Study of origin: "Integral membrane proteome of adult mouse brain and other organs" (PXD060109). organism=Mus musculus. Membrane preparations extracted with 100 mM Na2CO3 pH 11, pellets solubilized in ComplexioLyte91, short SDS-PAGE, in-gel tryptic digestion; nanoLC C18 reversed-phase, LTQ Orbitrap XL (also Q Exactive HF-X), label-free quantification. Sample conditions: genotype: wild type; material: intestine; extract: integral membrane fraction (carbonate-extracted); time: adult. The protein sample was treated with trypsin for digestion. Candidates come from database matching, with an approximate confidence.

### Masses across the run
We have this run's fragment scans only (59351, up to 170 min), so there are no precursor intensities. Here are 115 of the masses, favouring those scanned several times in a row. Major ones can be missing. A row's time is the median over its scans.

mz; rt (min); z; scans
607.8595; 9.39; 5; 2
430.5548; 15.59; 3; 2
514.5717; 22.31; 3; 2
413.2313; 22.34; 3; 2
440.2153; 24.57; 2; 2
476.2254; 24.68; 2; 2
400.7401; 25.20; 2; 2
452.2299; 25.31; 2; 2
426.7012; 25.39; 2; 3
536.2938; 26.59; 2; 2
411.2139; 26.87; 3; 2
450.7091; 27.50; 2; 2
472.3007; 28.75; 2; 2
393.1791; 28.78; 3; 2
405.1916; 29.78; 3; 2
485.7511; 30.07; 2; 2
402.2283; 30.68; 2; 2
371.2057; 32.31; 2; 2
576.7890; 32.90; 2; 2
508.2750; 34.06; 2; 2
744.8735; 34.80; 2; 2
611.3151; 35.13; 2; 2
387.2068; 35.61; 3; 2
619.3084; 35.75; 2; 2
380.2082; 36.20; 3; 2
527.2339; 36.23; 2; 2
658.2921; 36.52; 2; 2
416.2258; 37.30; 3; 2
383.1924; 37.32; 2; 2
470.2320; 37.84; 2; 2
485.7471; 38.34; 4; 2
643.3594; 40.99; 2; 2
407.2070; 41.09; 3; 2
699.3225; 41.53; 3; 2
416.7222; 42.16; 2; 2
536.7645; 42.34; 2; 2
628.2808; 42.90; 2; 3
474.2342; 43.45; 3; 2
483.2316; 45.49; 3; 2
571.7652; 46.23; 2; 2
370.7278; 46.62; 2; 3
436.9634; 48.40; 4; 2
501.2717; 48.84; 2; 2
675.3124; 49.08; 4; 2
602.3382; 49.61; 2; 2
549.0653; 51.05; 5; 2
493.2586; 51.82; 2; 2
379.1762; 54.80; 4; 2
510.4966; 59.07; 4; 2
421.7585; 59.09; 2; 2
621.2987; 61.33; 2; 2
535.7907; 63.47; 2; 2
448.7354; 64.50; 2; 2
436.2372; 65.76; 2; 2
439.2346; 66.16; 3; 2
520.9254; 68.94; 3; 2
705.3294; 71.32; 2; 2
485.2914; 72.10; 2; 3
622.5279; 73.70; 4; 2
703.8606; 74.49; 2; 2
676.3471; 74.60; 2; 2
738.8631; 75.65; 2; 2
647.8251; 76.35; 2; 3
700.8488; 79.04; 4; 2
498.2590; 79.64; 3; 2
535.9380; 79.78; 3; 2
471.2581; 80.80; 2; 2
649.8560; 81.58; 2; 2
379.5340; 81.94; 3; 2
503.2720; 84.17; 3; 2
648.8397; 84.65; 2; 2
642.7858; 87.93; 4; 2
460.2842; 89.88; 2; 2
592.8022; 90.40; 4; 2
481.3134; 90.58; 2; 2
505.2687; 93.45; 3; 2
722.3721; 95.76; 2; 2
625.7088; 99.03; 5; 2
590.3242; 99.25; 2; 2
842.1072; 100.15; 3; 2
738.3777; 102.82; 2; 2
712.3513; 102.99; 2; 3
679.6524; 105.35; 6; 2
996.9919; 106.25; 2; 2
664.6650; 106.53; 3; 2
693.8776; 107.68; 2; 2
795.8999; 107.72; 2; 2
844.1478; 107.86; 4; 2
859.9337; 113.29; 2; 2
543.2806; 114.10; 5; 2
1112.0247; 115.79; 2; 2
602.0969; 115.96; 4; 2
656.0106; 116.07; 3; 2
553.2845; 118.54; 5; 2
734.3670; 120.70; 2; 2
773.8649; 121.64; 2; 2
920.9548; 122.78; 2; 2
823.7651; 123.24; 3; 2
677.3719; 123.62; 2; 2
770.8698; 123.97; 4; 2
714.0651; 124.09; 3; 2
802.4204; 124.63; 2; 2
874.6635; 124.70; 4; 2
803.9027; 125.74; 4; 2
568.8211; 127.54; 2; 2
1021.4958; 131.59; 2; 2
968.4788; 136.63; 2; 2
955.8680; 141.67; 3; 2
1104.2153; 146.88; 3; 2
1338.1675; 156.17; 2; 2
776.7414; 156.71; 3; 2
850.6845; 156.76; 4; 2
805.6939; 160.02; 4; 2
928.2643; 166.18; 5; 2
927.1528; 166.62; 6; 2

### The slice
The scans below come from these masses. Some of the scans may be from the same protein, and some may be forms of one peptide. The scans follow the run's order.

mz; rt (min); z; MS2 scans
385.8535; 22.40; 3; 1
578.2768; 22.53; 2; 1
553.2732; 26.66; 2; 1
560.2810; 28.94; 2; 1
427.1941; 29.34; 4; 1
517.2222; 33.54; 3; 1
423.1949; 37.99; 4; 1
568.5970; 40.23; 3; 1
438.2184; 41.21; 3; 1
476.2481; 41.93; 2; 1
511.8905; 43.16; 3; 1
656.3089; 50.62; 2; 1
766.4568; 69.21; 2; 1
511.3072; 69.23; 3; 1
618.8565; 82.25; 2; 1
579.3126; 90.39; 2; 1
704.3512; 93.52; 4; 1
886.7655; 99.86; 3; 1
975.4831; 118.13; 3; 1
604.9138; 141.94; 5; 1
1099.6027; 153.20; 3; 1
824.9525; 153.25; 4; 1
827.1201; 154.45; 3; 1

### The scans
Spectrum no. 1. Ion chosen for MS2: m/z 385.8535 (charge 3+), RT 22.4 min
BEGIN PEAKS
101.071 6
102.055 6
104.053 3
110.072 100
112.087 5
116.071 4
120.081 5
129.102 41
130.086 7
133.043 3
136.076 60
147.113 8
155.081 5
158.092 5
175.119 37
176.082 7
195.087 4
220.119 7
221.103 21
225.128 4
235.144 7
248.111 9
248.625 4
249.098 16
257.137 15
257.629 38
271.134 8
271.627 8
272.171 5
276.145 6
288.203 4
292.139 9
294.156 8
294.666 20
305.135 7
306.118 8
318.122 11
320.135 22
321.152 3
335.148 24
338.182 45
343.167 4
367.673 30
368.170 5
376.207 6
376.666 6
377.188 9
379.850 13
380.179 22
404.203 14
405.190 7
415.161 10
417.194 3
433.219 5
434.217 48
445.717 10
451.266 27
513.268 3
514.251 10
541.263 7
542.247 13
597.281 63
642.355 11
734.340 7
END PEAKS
Matched peaks: 110.072 -> imm(H), 597.281 -> y(4), 136.076 -> imm(Y), 434.217 -> y(3), 175.119 -> y(1), 367.673 -> y(5)^2, 335.148 -> y(2), 380.179 -> prec-NH3^3, 249.098 -> b(2)-NH3, 404.203 -> b(4)-H2O, 379.850 -> prec-H2O^3, 542.247 -> b(5)-NH3, 318.122 -> y(2)-NH3, 514.251 -> y(8)^2, 445.717 -> y(7)^2, 248.111 -> b(2)-H2O, 294.156 -> int(HGV), 271.627 -> b(5)-NH3^2, 306.118 -> b(3)-NH3, 271.134 -> b(5)-H2O^2, 541.263 -> b(5)-H2O, 305.135 -> b(3)-H2O, 734.340 -> y(5), 405.190 -> b(4)-NH3, 101.071 -> a(1), 158.092 -> y(1)-NH3, 112.087 -> imm(R-NH3), 195.087 -> int(HG), 343.167 -> y(8)^3, 417.194 -> y(3)-NH3, 133.043 -> imm(C(cam))
Best match: QHGVHYVC(cam)R
Probability correct: 0.99
From: Tapasin (Tapbp, Q9R233)

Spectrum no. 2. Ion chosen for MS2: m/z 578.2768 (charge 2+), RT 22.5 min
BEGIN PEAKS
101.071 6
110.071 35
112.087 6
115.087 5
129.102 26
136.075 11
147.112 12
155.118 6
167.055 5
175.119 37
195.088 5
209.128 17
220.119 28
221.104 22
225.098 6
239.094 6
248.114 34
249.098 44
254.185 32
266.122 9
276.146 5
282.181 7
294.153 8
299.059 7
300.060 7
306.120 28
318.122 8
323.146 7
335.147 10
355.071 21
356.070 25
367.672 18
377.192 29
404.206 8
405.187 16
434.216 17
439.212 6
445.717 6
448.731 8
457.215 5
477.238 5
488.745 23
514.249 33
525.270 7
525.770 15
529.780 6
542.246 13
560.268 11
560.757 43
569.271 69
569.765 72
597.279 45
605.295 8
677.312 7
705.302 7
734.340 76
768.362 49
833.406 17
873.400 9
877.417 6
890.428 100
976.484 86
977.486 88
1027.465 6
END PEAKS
The same neutral mass as scan 1, at another charge and at about the same time. The peaks in common include scan 1's y(1), y(2), y(3), y(4), y(5), y(5)^2, y(7)^2 and y(8)^2.
Matched peaks: 890.428 -> y(7), 734.340 -> y(5), 569.765 -> prec-NH3^2, 569.271 -> prec-H2O^2, 597.279 -> y(4), 249.098 -> b(2)-NH3, 175.119 -> y(1), 110.071 -> imm(H), 248.114 -> b(2)-H2O, 514.249 -> y(8)^2, 306.120 -> b(3)-NH3, 367.672 -> y(5)^2, 434.216 -> y(3), 833.406 -> y(6), 405.187 -> b(4)-NH3, 542.246 -> b(5)-NH3, 136.075 -> imm(Y), 335.147 -> y(2), 873.400 -> y(7)-NH3, 266.122 -> b(2), 404.206 -> b(4)-H2O, 318.122 -> y(2)-NH3, 294.153 -> int(HGV), 323.146 -> b(3), 705.302 -> b(6)-NH3, 112.087 -> imm(R-NH3), 101.071 -> a(1), 445.717 -> y(7)^2, 457.215 -> int(GVHY), 195.088 -> int(HG)
Best match: QHGVHYVC(cam)R
Probability correct: 0.99
From: Tapasin (Tapbp, Q9R233)

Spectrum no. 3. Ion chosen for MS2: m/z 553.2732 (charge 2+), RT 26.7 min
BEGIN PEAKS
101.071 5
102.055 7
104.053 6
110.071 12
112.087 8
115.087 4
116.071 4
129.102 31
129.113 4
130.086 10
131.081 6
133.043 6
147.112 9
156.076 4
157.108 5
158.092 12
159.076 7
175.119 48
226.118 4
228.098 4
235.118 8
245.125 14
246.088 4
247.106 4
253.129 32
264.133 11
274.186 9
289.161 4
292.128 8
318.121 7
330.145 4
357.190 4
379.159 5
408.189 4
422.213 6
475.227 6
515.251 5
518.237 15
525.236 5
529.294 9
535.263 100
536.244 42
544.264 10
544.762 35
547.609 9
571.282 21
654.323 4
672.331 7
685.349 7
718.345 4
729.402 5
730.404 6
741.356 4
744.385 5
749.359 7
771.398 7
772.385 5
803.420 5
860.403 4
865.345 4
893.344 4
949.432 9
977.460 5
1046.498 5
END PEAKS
Matched peaks: 535.263 -> y(4), 175.119 -> y(1), 544.762 -> prec-NH3^2, 571.282 -> b(5), 518.237 -> y(4)-NH3, 158.092 -> y(1)-NH3, 544.264 -> prec-H2O^2, 949.432 -> y(8), 112.087 -> imm(R-NH3), 318.121 -> y(2)-NH3, 749.359 -> y(6), 771.398 -> b(7), 102.055 -> imm(E), 672.331 -> b(6), 133.043 -> imm(C(cam)), 475.227 -> y(8)^2, 157.108 -> y(1)-H2O, 129.113 -> a(1), 654.323 -> b(6)-H2O, 357.190 -> b(3)
Best match: RAEVDTVC(cam)R
Probability correct: 0.99
From: H-2 class II histocompatibility antigen, E-B beta chain (H2-Eb1, P04230) (or a close relative)

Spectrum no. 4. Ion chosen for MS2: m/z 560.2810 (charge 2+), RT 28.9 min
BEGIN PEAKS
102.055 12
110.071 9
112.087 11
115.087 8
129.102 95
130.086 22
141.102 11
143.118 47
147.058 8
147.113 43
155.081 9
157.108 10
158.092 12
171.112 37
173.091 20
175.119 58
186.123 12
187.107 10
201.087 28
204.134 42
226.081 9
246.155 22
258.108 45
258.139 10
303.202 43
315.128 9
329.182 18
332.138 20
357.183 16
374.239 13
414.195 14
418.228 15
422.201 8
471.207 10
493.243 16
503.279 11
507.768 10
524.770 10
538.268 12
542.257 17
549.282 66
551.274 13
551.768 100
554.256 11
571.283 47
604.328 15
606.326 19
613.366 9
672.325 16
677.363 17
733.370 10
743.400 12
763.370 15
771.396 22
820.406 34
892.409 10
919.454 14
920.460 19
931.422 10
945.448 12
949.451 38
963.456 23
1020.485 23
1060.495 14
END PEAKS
Compared with scan 3, this peptide measures about 14.02 Da heavier. Shared peaks include that scan's b(3), b(5), b(6), b(7) and y(1). Shifted by that mass: scan 3's y(4) to 549.282, y(6) to 763.370, y(8) to 963.456.
Matched peaks: 551.768 -> prec-NH3^2, 549.282 -> y(4), 175.119 -> y(1), 571.283 -> b(5), 963.456 -> y(8), 771.396 -> b(7), 332.138 -> y(2)-NH3, 357.183 -> b(3), 672.325 -> b(6), 763.370 -> y(6), 551.274 -> prec-H2O^2, 743.400 -> a(7), 945.448 -> b(8), 158.092 -> y(1)-NH3, 102.055 -> imm(E), 554.256 -> b(5)-NH3, 112.087 -> imm(R-NH3), 892.409 -> y(7), 157.108 -> y(1)-H2O
Best match: RAEVDTVC(pam)R
Probability correct: 0.75
From: H-2 class II histocompatibility antigen, E-B beta chain (H2-Eb1, P04230) (or a close relative), if the peptide is right

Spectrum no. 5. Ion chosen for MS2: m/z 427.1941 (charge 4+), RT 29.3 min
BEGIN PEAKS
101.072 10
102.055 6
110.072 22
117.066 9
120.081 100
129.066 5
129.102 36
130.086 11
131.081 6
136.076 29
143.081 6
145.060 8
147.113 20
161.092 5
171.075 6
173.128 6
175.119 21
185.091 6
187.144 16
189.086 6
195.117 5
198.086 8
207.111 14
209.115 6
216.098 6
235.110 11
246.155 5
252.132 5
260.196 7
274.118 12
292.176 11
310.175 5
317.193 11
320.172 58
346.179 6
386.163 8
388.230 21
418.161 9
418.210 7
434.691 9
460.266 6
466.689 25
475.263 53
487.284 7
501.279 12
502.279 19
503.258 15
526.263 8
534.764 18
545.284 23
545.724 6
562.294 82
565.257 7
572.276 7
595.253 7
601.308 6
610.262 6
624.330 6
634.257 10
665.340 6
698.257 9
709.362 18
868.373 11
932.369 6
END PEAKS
Matched peaks: 320.172 -> b(2), 136.076 -> imm(Y), 466.689 -> y(7)^2, 545.284 -> b(5), 110.072 -> imm(H), 175.119 -> y(1), 292.176 -> a(2), 868.373 -> y(7)-CH4SO, 634.257 -> y(5)-CH4SO, 418.161 -> y(6)^2, 434.691 -> y(7)-CH4SO^2, 698.257 -> y(5), 386.163 -> y(6)-CH4SO^2, 198.086 -> int(GAS-H2O), 932.369 -> y(7), 545.724 -> y(9)^2, 209.115 -> b(3)^2, 102.055 -> imm(E), 216.098 -> int(GAS)
Best match: RYPAGASAPHC(cam)EM(ox)SR
Probability correct: 0.99
From: Tapasin (Tapbp, Q9R233)

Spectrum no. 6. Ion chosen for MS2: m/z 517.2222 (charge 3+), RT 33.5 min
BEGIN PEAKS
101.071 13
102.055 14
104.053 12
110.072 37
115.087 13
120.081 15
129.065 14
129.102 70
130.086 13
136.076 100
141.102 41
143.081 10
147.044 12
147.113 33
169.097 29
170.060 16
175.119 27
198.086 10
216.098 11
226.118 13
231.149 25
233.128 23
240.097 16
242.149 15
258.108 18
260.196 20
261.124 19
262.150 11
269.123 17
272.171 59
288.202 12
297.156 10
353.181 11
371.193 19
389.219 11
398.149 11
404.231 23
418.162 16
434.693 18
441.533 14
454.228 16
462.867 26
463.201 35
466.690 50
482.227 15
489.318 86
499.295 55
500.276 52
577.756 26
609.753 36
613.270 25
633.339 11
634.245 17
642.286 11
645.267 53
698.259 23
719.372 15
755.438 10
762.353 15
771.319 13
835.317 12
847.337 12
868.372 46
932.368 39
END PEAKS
Against scan 5, this peptide measures about 156.10 Da lighter. Shared peaks include scan 5's y(1), y(5), y(6)^2, y(7) and y(7)^2.
Matched peaks: 136.076 -> imm(Y), 645.267 -> y(12)^2, 466.690 -> y(7)^2, 868.372 -> y(7)-CH4SO, 932.368 -> y(7), 110.072 -> imm(H), 609.753 -> y(11)^2, 463.201 -> y(13)^3 13C, 175.119 -> y(1), 462.867 -> y(13)^3, 577.756 -> y(11)-CH4SO^2, 613.270 -> y(12)-CH4SO^2, 698.259 -> y(5), 233.128 -> a(2), 261.124 -> b(2), 434.693 -> y(7)-CH4SO^2, 418.162 -> y(6)^2, 102.055 -> imm(E), 771.319 -> y(6)-CH4SO, 226.118 -> int(PAG), 835.317 -> y(6), 104.053 -> imm(M), 262.150 -> y(2), 216.098 -> int(GAS), 297.156 -> int(PAGA), 198.086 -> int(GAS-H2O)
Best match: YPAGASAPHC(cam)EM(ox)SR
Probability correct: 0.99
From: Tapasin (Tapbp, Q9R233)

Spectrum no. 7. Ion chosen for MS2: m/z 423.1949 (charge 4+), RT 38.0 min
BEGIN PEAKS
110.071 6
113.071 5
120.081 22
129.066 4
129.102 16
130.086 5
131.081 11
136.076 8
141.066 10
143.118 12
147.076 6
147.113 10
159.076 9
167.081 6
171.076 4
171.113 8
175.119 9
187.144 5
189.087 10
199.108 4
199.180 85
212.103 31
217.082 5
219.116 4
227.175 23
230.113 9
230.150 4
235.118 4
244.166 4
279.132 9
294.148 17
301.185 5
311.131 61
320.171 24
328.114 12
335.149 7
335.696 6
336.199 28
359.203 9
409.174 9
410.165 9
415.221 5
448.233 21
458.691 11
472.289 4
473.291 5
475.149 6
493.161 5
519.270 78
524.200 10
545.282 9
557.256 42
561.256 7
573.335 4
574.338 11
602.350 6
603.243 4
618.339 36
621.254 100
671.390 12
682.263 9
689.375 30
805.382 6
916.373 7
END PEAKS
Against scan 5, the neutral mass is about 16.00 Da lighter. The peaks in common include scan 5's b(2), b(5) and y(1). Shifted by that mass, divided by the ion's charge: scan 5's y(5) to 682.263, y(6)^2 to 410.165, y(7) to 916.373, y(7)^2 to 458.691.
Matched peaks: 320.171 -> b(2), 458.691 -> y(7)^2, 545.282 -> b(5), 682.263 -> y(5), 410.165 -> y(6)^2, 175.119 -> y(1), 136.076 -> imm(Y), 916.373 -> y(7), 110.071 -> imm(H)
Best match: RYPAGASAPHC(cam)EMSR
Probability correct: 0.90
From: Tapasin (Tapbp, Q9R233)

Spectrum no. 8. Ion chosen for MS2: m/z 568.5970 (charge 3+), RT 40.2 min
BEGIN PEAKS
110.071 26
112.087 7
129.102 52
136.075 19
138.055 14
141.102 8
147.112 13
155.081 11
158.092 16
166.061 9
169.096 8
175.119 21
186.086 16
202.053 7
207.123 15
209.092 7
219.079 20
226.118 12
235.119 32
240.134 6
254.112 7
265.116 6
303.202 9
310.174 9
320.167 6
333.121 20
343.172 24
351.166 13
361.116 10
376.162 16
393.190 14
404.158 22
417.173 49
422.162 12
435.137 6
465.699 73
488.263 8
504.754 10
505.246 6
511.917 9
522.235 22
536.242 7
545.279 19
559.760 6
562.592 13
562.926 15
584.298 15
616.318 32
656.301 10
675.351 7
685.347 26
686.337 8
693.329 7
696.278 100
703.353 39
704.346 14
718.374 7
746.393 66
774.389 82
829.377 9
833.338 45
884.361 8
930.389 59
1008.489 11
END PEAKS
Compared with scan 7, this peptide measures about 14.02 Da heavier. The peaks in common include scan 7's b(2), b(5) and y(1). Shifted by that mass, divided by the ion's charge: that scan's y(5) to 696.278, y(6)^2 to 417.173, y(7) to 930.389, y(7)^2 to 465.699.
Matched peaks: 696.278 -> y(5), 774.389 -> b(8), 465.699 -> y(7)^2, 746.393 -> a(8), 930.389 -> y(7), 417.173 -> y(6)^2, 833.338 -> y(6), 703.353 -> b(7), 616.318 -> b(6), 235.119 -> int(PH), 685.347 -> b(7)-H2O, 110.071 -> imm(H), 343.172 -> b(7)-H2O^2, 522.235 -> y(4), 175.119 -> y(1), 219.079 -> int(MS), 136.075 -> imm(Y), 545.279 -> b(5), 376.162 -> y(3)-NH3, 158.092 -> y(1)-NH3, 562.926 -> prec-NH3^3, 207.123 -> int(PH-CO), 393.190 -> y(3), 562.592 -> prec-H2O^3, 226.118 -> int(PAG), 1008.489 -> b(10), 656.301 -> b(12)^2, 504.754 -> b(10)^2, 169.096 -> int(PA), 488.263 -> b(4), 141.102 -> int(PA-CO), 675.351 -> a(7), 112.087 -> imm(R-NH3), 435.137 -> int(C(pam)EM), 320.167 -> b(2)
Best match: RYPAGASAPHC(pam)EMSR
Probability correct: 0.90
From: Tapasin (Tapbp, Q9R233)

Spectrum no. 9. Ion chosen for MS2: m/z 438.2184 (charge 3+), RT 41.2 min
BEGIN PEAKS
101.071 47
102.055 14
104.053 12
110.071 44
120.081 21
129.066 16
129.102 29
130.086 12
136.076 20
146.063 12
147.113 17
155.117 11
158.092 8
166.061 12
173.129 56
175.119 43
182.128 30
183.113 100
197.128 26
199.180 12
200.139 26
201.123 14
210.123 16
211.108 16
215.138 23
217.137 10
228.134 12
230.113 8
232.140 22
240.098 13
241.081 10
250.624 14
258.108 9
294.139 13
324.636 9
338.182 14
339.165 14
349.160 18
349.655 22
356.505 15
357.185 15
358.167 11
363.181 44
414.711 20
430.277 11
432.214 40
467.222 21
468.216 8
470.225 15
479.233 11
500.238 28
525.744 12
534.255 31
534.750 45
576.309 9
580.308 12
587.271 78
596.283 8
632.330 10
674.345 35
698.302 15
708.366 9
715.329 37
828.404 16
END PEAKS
Matched peaks: 587.271 -> y(5), 101.071 -> a(1), 534.750 -> y(9)-NH3^2, 110.071 -> imm(H), 363.181 -> y(3), 175.119 -> y(1), 432.214 -> prec-H2O^3, 715.329 -> y(6), 534.255 -> y(9)-H2O^2, 500.238 -> y(4), 200.139 -> a(2), 349.655 -> y(6)-NH3^2, 232.140 -> y(2), 467.222 -> b(4)-H2O, 414.711 -> y(7)^2, 349.160 -> y(6)-H2O^2, 210.123 -> b(2)-H2O, 211.108 -> b(2)-NH3, 470.225 -> y(8)-H2O^2, 698.302 -> y(6)-NH3, 250.624 -> y(4)^2, 338.182 -> b(3)-H2O, 102.055 -> imm(E), 339.165 -> b(3)-NH3, 294.139 -> y(5)^2, 240.098 -> int(QE-H2O), 228.134 -> b(2), 104.053 -> imm(M), 580.308 -> b(5)-H2O, 358.167 -> y(6)^2, 479.233 -> y(8)^2, 258.108 -> int(QE), 708.366 -> b(6)-H2O, 158.092 -> y(1)-NH3, 230.113 -> int(QE-CO)
Best match: QVQEIQSHMGR
Probability correct: 0.99
From: Golgi SNAP receptor complex member 2 (Gosr2, O35166)

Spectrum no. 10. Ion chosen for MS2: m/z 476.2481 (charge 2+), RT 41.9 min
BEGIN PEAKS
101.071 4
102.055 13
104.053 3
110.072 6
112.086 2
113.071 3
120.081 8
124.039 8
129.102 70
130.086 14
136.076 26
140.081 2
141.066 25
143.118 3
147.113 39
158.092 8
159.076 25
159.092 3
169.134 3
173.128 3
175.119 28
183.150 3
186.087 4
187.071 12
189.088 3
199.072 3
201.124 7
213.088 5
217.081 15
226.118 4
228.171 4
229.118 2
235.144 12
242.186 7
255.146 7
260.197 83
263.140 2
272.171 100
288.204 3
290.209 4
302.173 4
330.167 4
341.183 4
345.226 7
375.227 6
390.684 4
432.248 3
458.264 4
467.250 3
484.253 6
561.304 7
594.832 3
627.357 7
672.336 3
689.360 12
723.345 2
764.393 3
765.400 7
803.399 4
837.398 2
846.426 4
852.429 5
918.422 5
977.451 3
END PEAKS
Matched peaks: 175.119 -> y(1), 136.076 -> imm(Y), 689.360 -> y(6), 235.144 -> a(2), 158.092 -> y(1)-NH3, 345.226 -> y(3), 561.304 -> y(5), 852.429 -> y(7), 101.071 -> imm(Q), 467.250 -> prec-H2O^2, 288.204 -> y(2), 672.336 -> y(6)-NH3, 112.086 -> imm(R-NH3), 263.140 -> b(2)
Best match: VYQTDGLR
Probability correct: 0.98
From: Solute carrier family 25 member 36 (Slc25a36, Q922G0)

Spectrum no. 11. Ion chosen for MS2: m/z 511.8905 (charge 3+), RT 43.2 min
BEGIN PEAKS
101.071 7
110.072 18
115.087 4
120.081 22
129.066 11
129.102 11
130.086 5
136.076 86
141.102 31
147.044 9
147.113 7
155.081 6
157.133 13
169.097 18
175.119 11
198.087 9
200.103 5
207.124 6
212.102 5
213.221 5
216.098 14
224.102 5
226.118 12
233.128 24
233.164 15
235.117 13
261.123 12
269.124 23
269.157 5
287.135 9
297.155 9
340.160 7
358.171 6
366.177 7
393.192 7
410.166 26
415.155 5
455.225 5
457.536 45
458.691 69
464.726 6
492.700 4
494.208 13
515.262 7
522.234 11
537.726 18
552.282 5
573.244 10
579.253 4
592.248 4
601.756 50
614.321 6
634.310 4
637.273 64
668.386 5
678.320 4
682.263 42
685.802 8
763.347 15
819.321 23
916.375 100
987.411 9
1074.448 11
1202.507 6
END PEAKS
Relative to scan 6, the neutral mass is about 16.00 Da lighter. Recurring here: that scan's b(2) and y(1). Moved by the same mass, divided by the ion's charge: that scan's y(5) to 682.263, y(6) to 819.321, y(6)^2 to 410.166, y(7) to 916.375, y(7)^2 to 458.691.
Matched peaks: 916.375 -> y(7), 136.076 -> imm(Y), 458.691 -> y(7)^2, 637.273 -> y(12)^2, 601.756 -> y(11)^2, 457.536 -> y(13)^3, 682.263 -> y(5), 141.102 -> int(PA-CO), 410.166 -> y(6)^2, 233.128 -> a(2), 819.321 -> y(6), 169.097 -> int(PA), 110.072 -> imm(H), 537.726 -> y(9)^2, 216.098 -> int(GAS), 494.208 -> y(8)^2, 235.117 -> int(PH), 261.123 -> b(2), 226.118 -> int(PAG), 129.066 -> int(AG), 1074.448 -> y(9), 522.234 -> y(4), 175.119 -> y(1), 573.244 -> y(10)^2, 198.087 -> int(GAS-H2O), 297.155 -> int(PAGA), 287.135 -> int(AGAS), 987.411 -> y(8), 685.802 -> y(13)^2, 393.192 -> y(3), 101.071 -> int(AG-CO), 1202.507 -> y(11), 207.124 -> int(PH-CO), 200.103 -> int(AGA), 455.225 -> int(PAGASA)
Best match: YPAGASAPHC(cam)EMSR
Probability correct: 0.99
From: Tapasin (Tapbp, Q9R233)

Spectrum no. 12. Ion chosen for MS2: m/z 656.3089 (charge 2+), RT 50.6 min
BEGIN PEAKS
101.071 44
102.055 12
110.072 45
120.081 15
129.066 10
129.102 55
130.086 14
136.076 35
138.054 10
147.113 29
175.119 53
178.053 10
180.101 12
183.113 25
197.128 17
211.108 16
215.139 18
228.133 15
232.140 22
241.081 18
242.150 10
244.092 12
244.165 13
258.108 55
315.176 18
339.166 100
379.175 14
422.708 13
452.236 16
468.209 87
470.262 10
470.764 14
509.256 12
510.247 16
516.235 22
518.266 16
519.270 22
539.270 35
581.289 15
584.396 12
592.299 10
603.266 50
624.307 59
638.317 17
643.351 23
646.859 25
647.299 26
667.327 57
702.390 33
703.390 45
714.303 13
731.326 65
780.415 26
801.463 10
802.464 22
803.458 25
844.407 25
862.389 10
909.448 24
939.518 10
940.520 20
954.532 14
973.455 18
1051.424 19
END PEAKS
Matched peaks: 339.166 -> b(3), 468.209 -> b(4), 731.326 -> y(6), 624.307 -> prec-CH4SO^2, 667.327 -> y(6)-CH4SO, 175.119 -> y(1), 603.266 -> y(5), 110.072 -> imm(H), 101.071 -> imm(Q), 539.270 -> y(5)-CH4SO, 780.415 -> y(7)-CH4SO, 647.299 -> prec-H2O^2, 844.407 -> y(7), 183.113 -> a(2), 909.448 -> y(8)-CH4SO, 232.140 -> y(2), 516.235 -> y(4), 973.455 -> y(8), 315.176 -> y(3)-CH4SO, 452.236 -> y(4)-CH4SO, 211.108 -> b(2), 581.289 -> b(5), 379.175 -> y(3), 422.708 -> y(7)^2, 714.303 -> y(6)-NH3, 102.055 -> imm(E), 470.262 -> int(VQEI)
Best match: (pyro)-QVQEIQSHM(ox)GR
Probability correct: 0.99
From: Golgi SNAP receptor complex member 2 (Gosr2, O35166)

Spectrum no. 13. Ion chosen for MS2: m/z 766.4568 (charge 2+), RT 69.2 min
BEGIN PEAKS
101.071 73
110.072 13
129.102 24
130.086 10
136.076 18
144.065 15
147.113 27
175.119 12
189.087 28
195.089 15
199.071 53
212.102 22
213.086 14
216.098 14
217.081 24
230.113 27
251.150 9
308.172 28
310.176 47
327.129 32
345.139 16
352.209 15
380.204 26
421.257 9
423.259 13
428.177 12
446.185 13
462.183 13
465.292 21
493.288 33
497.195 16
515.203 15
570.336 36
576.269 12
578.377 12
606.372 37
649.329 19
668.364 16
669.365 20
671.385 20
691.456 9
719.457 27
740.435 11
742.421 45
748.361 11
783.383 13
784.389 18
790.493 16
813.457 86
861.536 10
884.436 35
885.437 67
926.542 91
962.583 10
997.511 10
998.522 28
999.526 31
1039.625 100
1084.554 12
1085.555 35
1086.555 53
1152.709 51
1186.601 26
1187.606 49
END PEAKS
Matched peaks: 1039.625 -> y(11), 926.542 -> y(10), 813.457 -> y(9), 1152.709 -> y(12), 742.421 -> y(8), 606.372 -> b(6), 570.336 -> y(6), 493.288 -> b(5), 308.172 -> int(GHL), 719.457 -> b(7), 380.204 -> b(4), 465.292 -> a(5), 671.385 -> y(7), 790.493 -> b(8), 352.209 -> a(4), 110.072 -> imm(H), 578.377 -> a(6), 175.119 -> y(1), 962.583 -> b(10), 861.536 -> b(9), 421.257 -> int(GHLL)
Best match: GKGHLLLAATPGLAGR
Probability correct: 0.99
From: Tapasin (Tapbp, Q9R233)
Likely also present: DTQTSITDSSAIYK (2+, m/z 765.37): 147.113 -> y(1), 217.081 -> b(2), 310.176 -> y(2), 345.139 -> b(3), 423.259 -> y(3), 446.185 -> b(4), 668.364 -> y(6), 783.383 -> y(7), 884.436 -> y(8), 1084.554 -> y(10)

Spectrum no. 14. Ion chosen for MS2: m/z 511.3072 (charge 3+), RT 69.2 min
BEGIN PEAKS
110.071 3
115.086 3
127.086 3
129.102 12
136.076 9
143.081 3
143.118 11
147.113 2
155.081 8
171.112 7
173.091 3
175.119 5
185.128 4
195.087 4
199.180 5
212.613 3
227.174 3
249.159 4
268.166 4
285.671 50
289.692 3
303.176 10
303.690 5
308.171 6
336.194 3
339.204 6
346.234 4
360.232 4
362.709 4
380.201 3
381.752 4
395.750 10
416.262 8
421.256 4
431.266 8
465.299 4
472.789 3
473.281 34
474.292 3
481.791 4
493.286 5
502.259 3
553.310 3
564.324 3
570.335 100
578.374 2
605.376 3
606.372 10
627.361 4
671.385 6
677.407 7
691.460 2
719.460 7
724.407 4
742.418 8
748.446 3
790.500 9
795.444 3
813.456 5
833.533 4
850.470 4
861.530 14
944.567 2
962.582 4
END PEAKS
The same neutral mass as scan 13, at another charge and at about the same time. Shared peaks include that scan's b(8), b(9), b(10), y(1), y(6), y(7), y(8) and y(9).
Matched peaks: 570.335 -> y(6), 285.671 -> y(6)^2, 473.281 -> y(5), 861.530 -> b(9), 143.118 -> int(GL-CO), 606.372 -> b(6), 395.750 -> b(8)^2, 303.176 -> y(3), 790.500 -> b(8), 742.418 -> y(8), 431.266 -> b(9)^2, 155.081 -> int(PG), 416.262 -> y(4), 719.460 -> b(7), 171.112 -> int(GL), 671.385 -> y(7), 339.204 -> int(PGLA), 308.171 -> int(GHL), 493.286 -> b(5), 303.690 -> b(6)^2, 813.456 -> y(9), 175.119 -> y(1), 199.180 -> int(LL-CO), 268.166 -> int(PGL), 481.791 -> b(10)^2, 360.232 -> b(7)^2, 833.533 -> a(9), 185.128 -> int(LA), 421.256 -> int(GHLL), 195.087 -> int(GH), 962.582 -> b(10), 724.407 -> y(8)-H2O, 362.709 -> y(8)-H2O^2, 795.444 -> y(9)-H2O, 553.310 -> y(6)-NH3, 173.091 -> int(AT), 472.789 -> b(10)-H2O^2, 227.174 -> int(LL), 127.086 -> int(PG-CO), 380.201 -> b(4), 336.194 -> y(7)^2, 143.081 -> int(AA), 110.071 -> imm(H), 115.086 -> int(AA-CO), 691.460 -> a(7), 578.374 -> a(6), 944.567 -> b(10)-H2O
Best match: GKGHLLLAATPGLAGR
Probability correct: 0.99
From: Tapasin (Tapbp, Q9R233)

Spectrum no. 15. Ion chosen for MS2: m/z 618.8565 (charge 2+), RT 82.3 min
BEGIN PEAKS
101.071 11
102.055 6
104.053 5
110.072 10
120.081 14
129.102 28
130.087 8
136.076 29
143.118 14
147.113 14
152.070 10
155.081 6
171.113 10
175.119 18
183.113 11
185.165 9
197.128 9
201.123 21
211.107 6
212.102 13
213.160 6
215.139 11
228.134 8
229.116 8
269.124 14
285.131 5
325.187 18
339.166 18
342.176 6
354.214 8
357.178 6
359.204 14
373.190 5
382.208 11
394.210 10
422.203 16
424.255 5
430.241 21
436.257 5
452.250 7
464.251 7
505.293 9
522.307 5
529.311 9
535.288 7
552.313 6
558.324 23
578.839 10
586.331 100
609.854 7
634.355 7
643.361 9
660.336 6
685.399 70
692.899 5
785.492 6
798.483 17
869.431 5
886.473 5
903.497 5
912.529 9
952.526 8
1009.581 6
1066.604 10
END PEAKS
Matched peaks: 586.331 -> y(6), 685.399 -> y(7), 430.241 -> y(4), 325.187 -> b(4), 175.119 -> y(1), 798.483 -> y(8), 422.203 -> b(5)-NH3, 359.204 -> y(3), 269.124 -> int(GPN), 143.118 -> a(2), 212.102 -> int(PN), 382.208 -> int(LGPN), 171.113 -> b(2), 1066.604 -> y(11), 912.529 -> y(9), 185.165 -> int(LV-CO), 505.293 -> y(10)^2, 529.311 -> y(5), 228.134 -> b(3), 634.355 -> b(7)-NH3, 609.854 -> prec-H2O^2, 535.288 -> b(6)-NH3, 155.081 -> int(GP), 213.160 -> int(LV), 1009.581 -> y(10), 342.176 -> y(3)-NH3, 552.313 -> b(6), 424.255 -> int(PNLV)
Best match: GLGPNLVGVAPSR
Probability correct: 0.99
From: Solute carrier family 25 member 36 (Slc25a36, Q922G0) (or a close relative)

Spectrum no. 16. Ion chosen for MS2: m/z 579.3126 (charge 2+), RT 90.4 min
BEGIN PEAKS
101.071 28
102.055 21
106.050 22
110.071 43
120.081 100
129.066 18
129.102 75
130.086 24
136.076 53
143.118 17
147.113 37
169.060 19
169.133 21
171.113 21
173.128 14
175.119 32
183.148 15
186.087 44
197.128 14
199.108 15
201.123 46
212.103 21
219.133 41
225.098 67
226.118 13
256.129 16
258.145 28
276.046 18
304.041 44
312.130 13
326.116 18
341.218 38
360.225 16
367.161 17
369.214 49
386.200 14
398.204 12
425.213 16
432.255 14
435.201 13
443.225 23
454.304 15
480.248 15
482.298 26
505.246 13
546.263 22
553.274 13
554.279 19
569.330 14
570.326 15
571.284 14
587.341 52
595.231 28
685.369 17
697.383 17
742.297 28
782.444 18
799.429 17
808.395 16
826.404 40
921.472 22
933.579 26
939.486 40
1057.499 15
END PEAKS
Matched peaks: 587.341 -> y(6), 369.214 -> int(PTGL), 201.123 -> y(2)-H2O, 186.087 -> b(2), 219.133 -> y(2), 939.486 -> b(10), 826.404 -> b(9), 101.071 -> imm(Q), 258.145 -> int(SGL), 482.298 -> int(PTGLL), 443.225 -> b(5), 106.050 -> y(1), 921.472 -> b(10)-H2O, 169.060 -> b(2)-NH3, 697.383 -> y(7)-H2O, 256.129 -> int(PTG), 808.395 -> b(9)-H2O, 425.213 -> b(5)-H2O, 569.330 -> y(6)-H2O, 386.200 -> int(QSGL), 571.284 -> b(6), 553.274 -> b(6)-H2O, 312.130 -> b(4)-H2O
Best match: GQSGLQPTGLLS
Probability correct: 0.99
From: H-2 class II histocompatibility antigen, E-B beta chain (H2-Eb1, P04230) (or a close relative)

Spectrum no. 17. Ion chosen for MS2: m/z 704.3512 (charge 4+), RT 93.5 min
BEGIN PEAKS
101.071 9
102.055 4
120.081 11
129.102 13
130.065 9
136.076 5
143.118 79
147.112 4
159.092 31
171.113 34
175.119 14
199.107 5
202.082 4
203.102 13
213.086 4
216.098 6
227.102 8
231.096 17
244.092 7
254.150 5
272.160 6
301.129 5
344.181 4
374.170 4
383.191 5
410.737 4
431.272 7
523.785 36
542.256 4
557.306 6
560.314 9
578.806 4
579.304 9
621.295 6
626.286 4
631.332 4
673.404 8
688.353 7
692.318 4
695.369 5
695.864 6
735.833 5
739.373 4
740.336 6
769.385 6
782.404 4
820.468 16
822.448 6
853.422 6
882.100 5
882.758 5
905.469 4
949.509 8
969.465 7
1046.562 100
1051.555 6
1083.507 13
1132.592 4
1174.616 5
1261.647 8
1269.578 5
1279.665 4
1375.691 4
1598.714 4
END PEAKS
Matched peaks: 1046.562 -> y(8), 143.118 -> a(2), 523.785 -> y(8)^2, 171.113 -> b(2), 159.092 -> imm(W), 231.096 -> int(TE), 820.468 -> y(6), 175.119 -> y(1), 203.102 -> int(TE-CO), 120.081 -> imm(F), 579.304 -> y(9)-NH3^2, 560.314 -> y(4), 101.071 -> imm(Q), 1261.647 -> y(10), 227.102 -> int(PE), 673.404 -> y(5), 949.509 -> y(7), 431.272 -> y(3), 244.092 -> int(EN), 688.353 -> y(11)^2, 272.160 -> b(3), 216.098 -> int(SQ), 882.100 -> y(22)^3, 383.191 -> b(4)-H2O, 301.129 -> int(NW), 1174.616 -> y(9), 199.107 -> int(PE-CO), 254.150 -> b(3)-H2O, 631.332 -> y(10)^2, 213.086 -> int(PD), 578.806 -> y(9)-H2O^2, 410.737 -> y(6)^2, 374.170 -> int(PEF), 1375.691 -> y(11), 202.082 -> int(NS), 102.055 -> imm(E), 344.181 -> int(TEL)
Best match: AVTELGRPDAENWNSQPEFLEQKR
Probability correct: 0.99
From: H-2 class II histocompatibility antigen, E-B beta chain (H2-Eb1, P04230)

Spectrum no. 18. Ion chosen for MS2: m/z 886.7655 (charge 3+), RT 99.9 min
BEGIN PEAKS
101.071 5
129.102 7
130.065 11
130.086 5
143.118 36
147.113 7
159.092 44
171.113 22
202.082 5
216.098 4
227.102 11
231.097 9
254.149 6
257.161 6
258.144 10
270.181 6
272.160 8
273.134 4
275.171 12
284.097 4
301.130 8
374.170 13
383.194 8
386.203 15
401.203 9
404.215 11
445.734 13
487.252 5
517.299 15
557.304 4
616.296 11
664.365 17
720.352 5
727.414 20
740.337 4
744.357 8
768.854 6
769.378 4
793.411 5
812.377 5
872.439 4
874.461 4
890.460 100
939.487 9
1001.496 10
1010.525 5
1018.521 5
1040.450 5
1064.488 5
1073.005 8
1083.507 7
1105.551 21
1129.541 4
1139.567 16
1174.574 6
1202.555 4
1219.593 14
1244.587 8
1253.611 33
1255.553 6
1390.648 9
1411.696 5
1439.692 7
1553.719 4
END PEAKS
Compared with scan 17, this peptide measures about 156.10 Da lighter. The peaks in common include scan 17's b(2) and b(3). Shifted by that mass: that scan's y(3) to 275.171 (y(2) here), y(4) to 404.215 (y(3) here), y(5) to 517.299 (y(4) here), y(6) to 664.365 (y(5) here), y(7) to 793.411 (y(6) here).
Matched peaks: 890.460 -> y(7), 159.092 -> imm(W), 143.118 -> a(2), 1253.611 -> b(12), 171.113 -> b(2), 1105.551 -> y(9), 727.414 -> b(7), 664.365 -> y(5), 1139.567 -> b(11), 386.203 -> y(3)-H2O, 517.299 -> y(4), 1219.593 -> y(10), 445.734 -> y(7)^2, 374.170 -> int(PEF), 275.171 -> y(2), 404.215 -> y(3), 616.296 -> int(PEFLE), 227.102 -> int(PE), 1001.496 -> y(8)-NH3, 258.144 -> y(2)-NH3, 939.487 -> b(9), 231.097 -> int(TE), 401.203 -> b(4), 301.130 -> int(NW), 272.160 -> b(3), 1073.005 -> y(18)^2, 1244.587 -> y(21)^2, 744.357 -> int(PEFLEQ), 383.194 -> b(4)-H2O, 1439.692 -> b(13), 147.113 -> y(1), 129.102 -> y(1)-H2O, 257.161 -> y(2)-H2O, 768.854 -> b(14)-NH3^2, 254.149 -> b(3)-H2O, 487.252 -> int(PEFL), 793.411 -> y(6), 1010.525 -> b(10), 1018.521 -> y(8), 1064.488 -> y(18)-NH3^2, 720.352 -> b(13)^2, 130.086 -> y(1)-NH3, 101.071 -> imm(Q), 202.082 -> int(NS), 812.377 -> b(15)-NH3^2, 1411.696 -> a(13), 216.098 -> int(SQ), 273.134 -> int(NW-CO), 1129.541 -> y(19)^2
Best match: AVTELGRPDAENWNSQPEFLEQK
Probability correct: 0.99
From: H-2 class II histocompatibility antigen, E-B beta chain (H2-Eb1, P04230)

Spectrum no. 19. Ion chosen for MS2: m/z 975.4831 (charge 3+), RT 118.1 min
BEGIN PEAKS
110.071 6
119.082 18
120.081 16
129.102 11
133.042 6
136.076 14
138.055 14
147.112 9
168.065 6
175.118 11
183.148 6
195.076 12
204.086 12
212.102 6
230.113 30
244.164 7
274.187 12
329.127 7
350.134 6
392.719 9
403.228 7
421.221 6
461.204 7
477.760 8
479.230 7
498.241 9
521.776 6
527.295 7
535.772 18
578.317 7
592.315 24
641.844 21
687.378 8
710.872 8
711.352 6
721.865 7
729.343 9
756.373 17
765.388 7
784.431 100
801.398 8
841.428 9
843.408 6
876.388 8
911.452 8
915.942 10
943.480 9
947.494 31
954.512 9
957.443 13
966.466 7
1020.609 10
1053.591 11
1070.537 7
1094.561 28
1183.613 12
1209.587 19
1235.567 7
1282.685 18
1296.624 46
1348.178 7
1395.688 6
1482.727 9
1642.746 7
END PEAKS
Matched peaks: 784.431 -> y(7), 1296.624 -> y(11), 947.494 -> y(8), 230.113 -> b(2), 1094.561 -> y(9), 592.315 -> b(10)^2, 641.844 -> b(11)^2, 1209.587 -> y(10), 535.772 -> b(9)^2, 1282.685 -> b(11), 756.373 -> b(13)-H2O^2, 120.081 -> imm(F), 136.076 -> imm(Y), 957.443 -> b(8), 274.187 -> y(2), 1183.613 -> b(10), 175.118 -> y(1), 915.942 -> b(16)^2, 1482.727 -> y(13), 392.719 -> y(7)^2, 687.378 -> y(6), 1348.178 -> y(23)^2, 479.230 -> b(8)^2, 403.228 -> y(3), 721.865 -> b(12)^2, 1070.537 -> b(9), 765.388 -> b(13)^2, 1642.746 -> y(14), 110.071 -> imm(H), 212.102 -> b(2)-H2O, 1395.688 -> y(12), 133.042 -> imm(C(cam)), 843.408 -> b(7), 350.134 -> int(SDF)
Best match: TQPLEHHNLLVC(cam)SVSDFYPGNIEVR
Probability correct: 0.99
From: H-2 class II histocompatibility antigen, E-B beta chain (H2-Eb1, P04230) (or a close relative)

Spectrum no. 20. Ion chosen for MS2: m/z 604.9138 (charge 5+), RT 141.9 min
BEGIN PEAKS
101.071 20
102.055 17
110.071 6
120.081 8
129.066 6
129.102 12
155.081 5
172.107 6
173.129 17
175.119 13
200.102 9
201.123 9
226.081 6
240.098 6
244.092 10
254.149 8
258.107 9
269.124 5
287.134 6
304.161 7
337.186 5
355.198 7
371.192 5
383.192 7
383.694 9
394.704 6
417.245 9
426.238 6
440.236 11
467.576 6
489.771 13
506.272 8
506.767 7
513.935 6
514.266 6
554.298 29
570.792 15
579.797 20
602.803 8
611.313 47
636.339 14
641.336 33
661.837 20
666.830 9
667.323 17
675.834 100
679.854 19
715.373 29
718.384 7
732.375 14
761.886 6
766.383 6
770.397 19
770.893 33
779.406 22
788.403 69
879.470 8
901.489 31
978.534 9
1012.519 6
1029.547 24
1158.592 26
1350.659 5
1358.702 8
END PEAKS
Matched peaks: 675.834 -> b(12)^2, 788.403 -> y(6), 611.313 -> b(11)^2, 770.893 -> y(13)-NH3^2, 641.336 -> y(5), 901.489 -> y(7), 715.373 -> y(12)^2, 554.298 -> y(4), 1158.592 -> y(9), 1029.547 -> y(8), 779.406 -> y(13)^2, 101.071 -> imm(Q), 579.797 -> y(9)^2, 770.397 -> y(6)-H2O, 679.854 -> y(11)^2, 102.055 -> imm(E), 173.129 -> int(SI-CO), 667.323 -> b(12)-NH3^2, 570.792 -> y(9)-H2O^2, 732.375 -> b(13)^2, 636.339 -> y(10)^2, 489.771 -> b(9)^2, 175.119 -> y(1), 440.236 -> b(8)^2, 244.092 -> int(EN), 417.245 -> y(3), 978.534 -> b(9), 666.830 -> b(12)-H2O^2, 258.107 -> int(EQ), 200.102 -> int(QA), 383.694 -> b(7)^2, 201.123 -> int(SI), 120.081 -> imm(F), 602.803 -> b(11)-NH3^2, 1358.702 -> y(11), 506.272 -> y(8)-H2O^2, 879.470 -> b(8), 506.767 -> y(8)-NH3^2, 304.161 -> y(2), 240.098 -> int(EQ-H2O), 172.107 -> int(QA-CO), 1012.519 -> y(8)-NH3, 226.081 -> int(EN-H2O), 766.383 -> b(7), 110.071 -> imm(H), 394.704 -> y(6)^2, 287.134 -> y(2)-NH3, 1350.659 -> b(12), 371.192 -> int(EIQ)
Best match: ADKQSVHLVENEIQASIEQIFSHLER
Probability correct: 0.99
From: Golgi SNAP receptor complex member 2 (Gosr2, O35166)

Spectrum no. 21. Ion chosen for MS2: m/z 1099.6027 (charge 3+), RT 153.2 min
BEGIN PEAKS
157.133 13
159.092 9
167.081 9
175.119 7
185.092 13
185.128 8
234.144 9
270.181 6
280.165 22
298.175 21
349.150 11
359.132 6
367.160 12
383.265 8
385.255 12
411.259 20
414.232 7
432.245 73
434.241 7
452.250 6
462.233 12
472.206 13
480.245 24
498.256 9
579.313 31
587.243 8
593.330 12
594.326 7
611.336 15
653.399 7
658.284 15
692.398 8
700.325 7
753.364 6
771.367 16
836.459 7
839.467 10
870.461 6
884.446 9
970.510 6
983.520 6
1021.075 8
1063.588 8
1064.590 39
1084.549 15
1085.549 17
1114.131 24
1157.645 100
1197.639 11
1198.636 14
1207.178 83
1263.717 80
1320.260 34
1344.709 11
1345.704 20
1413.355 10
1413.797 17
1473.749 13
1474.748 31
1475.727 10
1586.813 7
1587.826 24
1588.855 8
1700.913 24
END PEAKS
Matched peaks: 1157.645 -> y(21)^2, 1207.178 -> y(22)^2, 1263.717 -> y(23)^2, 1064.590 -> y(19)^2, 1320.260 -> y(24)^2, 1114.131 -> y(20)^2, 771.367 -> b(7), 658.284 -> b(6), 472.206 -> b(5), 157.133 -> a(2), 385.255 -> y(3), 884.446 -> b(8), 159.092 -> imm(W), 1021.075 -> y(18)^2, 185.128 -> b(2), 594.326 -> y(5)-NH3, 836.459 -> y(7), 175.119 -> y(1), 753.364 -> b(7)-H2O, 359.132 -> int(GDW), 983.520 -> b(9)
Best match: ALDGDWLLVSVSSTLFSLSSLLRPQPEPLR
Probability correct: 0.90
From: Tapasin (Tapbp, Q9R233)
Likely also present: EAPSILIEFINMFLFPTSK (2+, m/z 1099.08): 234.144 -> y(2), 432.245 -> y(4), 498.256 -> b(5), 579.313 -> y(5), 611.336 -> b(6), 692.398 -> y(6), 839.467 -> y(7), 970.510 -> y(8), 1084.549 -> y(9), 1197.639 -> y(10), 1344.709 -> y(11), 1473.749 -> y(12)

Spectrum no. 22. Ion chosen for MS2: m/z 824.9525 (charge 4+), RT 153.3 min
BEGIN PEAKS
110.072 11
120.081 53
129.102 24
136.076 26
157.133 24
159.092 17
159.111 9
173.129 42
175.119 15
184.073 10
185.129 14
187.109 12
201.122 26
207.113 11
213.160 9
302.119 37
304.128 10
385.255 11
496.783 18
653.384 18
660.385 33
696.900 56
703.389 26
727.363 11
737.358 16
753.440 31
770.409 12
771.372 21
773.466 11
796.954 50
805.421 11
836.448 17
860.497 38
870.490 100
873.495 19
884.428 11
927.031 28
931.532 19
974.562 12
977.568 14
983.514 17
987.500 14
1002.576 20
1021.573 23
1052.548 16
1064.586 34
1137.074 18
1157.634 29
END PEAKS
Same neutral mass as scan 21, at another charge and at about the same time. Shared peaks include that scan's b(2), b(7), b(9), y(1), y(3), y(19)^2 and y(21)^2.
Matched peaks: 870.490 -> y(15)^2, 696.900 -> y(12)^2, 120.081 -> imm(F), 796.954 -> y(14)^2, 173.129 -> int(SL-CO), 1064.586 -> y(19)^2, 753.440 -> y(13)^2, 1157.634 -> y(21)^2, 927.031 -> y(16)^2, 201.122 -> int(SL), 157.133 -> a(2), 771.372 -> b(7), 496.783 -> y(8)^2, 653.384 -> y(11)^2, 159.092 -> imm(W), 983.514 -> b(9), 1052.548 -> b(10)-H2O, 175.119 -> y(1), 185.129 -> b(2), 385.255 -> y(3), 213.160 -> int(LV)
Best match: ALDGDWLLVSVSSTLFSLSSLLRPQPEPLR
Probability correct: 0.99
From: Tapasin (Tapbp, Q9R233)

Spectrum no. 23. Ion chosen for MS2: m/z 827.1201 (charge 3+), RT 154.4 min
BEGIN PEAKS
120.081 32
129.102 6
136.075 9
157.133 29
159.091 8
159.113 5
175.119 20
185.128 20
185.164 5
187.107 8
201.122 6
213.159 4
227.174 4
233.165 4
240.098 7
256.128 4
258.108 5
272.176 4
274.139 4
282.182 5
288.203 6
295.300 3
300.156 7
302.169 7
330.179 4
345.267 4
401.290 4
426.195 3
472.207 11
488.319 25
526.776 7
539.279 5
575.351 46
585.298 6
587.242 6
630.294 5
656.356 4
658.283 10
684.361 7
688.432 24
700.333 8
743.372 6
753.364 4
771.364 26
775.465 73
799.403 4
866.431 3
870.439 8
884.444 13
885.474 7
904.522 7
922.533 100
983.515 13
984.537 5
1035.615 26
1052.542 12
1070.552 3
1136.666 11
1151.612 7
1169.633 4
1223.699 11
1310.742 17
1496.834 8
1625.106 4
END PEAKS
Against scan 22, this peptide measures about 817.44 Da lighter. Recurring here: that scan's b(2), b(7), b(9) and y(1).
Matched peaks: 922.533 -> y(8), 775.465 -> y(7), 575.351 -> y(5), 120.081 -> imm(F), 157.133 -> a(2), 771.364 -> b(7), 1035.615 -> y(9), 488.319 -> y(4), 688.432 -> y(6), 185.128 -> b(2), 175.119 -> y(1), 1310.742 -> y(12), 983.515 -> b(9), 884.444 -> b(8), 1052.542 -> b(10)-H2O, 1223.699 -> y(11), 1136.666 -> y(10), 472.207 -> b(5), 658.283 -> b(6), 159.091 -> imm(W), 1496.834 -> y(14), 187.107 -> int(VS), 300.156 -> b(3), 1151.612 -> b(11)-H2O, 302.169 -> int(STL), 904.522 -> y(8)-H2O, 288.203 -> y(2), 743.372 -> a(7), 201.122 -> int(SL), 159.113 -> int(VS-CO), 185.164 -> int(LV-CO), 227.174 -> int(LL), 753.364 -> b(7)-H2O, 256.128 -> int(SVS-H2O), 401.290 -> y(3), 213.159 -> int(LV), 274.139 -> int(SVS), 1169.633 -> b(11), 866.431 -> b(8)-H2O, 1070.552 -> b(10)
Best match: ALDGDWLLVSVSSTLFSLSSLLR
Probability correct: 0.99
From: Tapasin (Tapbp, Q9R233)

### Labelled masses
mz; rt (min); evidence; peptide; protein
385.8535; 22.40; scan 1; QHGVHYVC(cam)R; Tapbp
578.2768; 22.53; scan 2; QHGVHYVC(cam)R; Tapbp
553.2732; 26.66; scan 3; RAEVDTVC(cam)R; H2-Eb1 (or a close relative)
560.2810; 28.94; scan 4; RAEVDTVC(pam)R (uncertain); H2-Eb1 (or a close relative), if the peptide is right
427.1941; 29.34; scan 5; RYPAGASAPHC(cam)EM(ox)SR; Tapbp
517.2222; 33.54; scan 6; YPAGASAPHC(cam)EM(ox)SR; Tapbp
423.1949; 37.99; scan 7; RYPAGASAPHC(cam)EMSR; Tapbp
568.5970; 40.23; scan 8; RYPAGASAPHC(pam)EMSR; Tapbp
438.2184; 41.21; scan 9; QVQEIQSHMGR; Gosr2
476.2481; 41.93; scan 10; VYQTDGLR; Slc25a36
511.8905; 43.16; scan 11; YPAGASAPHC(cam)EMSR; Tapbp
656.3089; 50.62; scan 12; (pyro)-QVQEIQSHM(ox)GR; Gosr2
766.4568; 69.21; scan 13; GKGHLLLAATPGLAGR; Tapbp
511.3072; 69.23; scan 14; GKGHLLLAATPGLAGR; Tapbp
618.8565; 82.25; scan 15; GLGPNLVGVAPSR; Slc25a36 (or a close relative)
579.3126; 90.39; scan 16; GQSGLQPTGLLS; H2-Eb1 (or a close relative)
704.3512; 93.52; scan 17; AVTELGRPDAENWNSQPEFLEQKR; H2-Eb1
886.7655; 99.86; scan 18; AVTELGRPDAENWNSQPEFLEQK; H2-Eb1
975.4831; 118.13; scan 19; TQPLEHHNLLVC(cam)SVSDFYPGNIEVR; H2-Eb1 (or a close relative)
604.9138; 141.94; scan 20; ADKQSVHLVENEIQASIEQIFSHLER; Gosr2
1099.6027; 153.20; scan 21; ALDGDWLLVSVSSTLFSLSSLLRPQPEPLR; Tapbp
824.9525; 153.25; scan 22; ALDGDWLLVSVSSTLFSLSSLLRPQPEPLR; Tapbp
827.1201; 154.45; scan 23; ALDGDWLLVSVSSTLFSLSSLLR; Tapbp

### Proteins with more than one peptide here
- Scans 1, 2, 5, 6, 7, 8, 11, 13, 14, 21, 22 and 23: 6 peptides of Tapasin (Tapbp, Q9R233). These scans cover residues 84-98, 121-150, 215-230 and 378-386 of its 465 residues.
- Scans 3, 16, 17, 18 and 19: 5 peptides of H-2 class II histocompatibility antigen, E-B beta chain (H2-Eb1, P04230). These scans cover residues 76-107, 133-157 and 253-264 of its 264 residues. 3 of the peptides could also come from a close relative. Scan 4 may belong here too.
- Scans 9, 12 and 20: 2 peptides of Golgi SNAP receptor complex member 2 (Gosr2, O35166). These scans cover residues 11-21 and 25-50 of its 212 residues.
- Scans 10 and 15: 2 peptides of Solute carrier family 25 member 36 (Slc25a36, Q922G0). These scans cover residues 83-95 and 167-174 of its 311 residues. 1 of the peptides could also come from a close relative.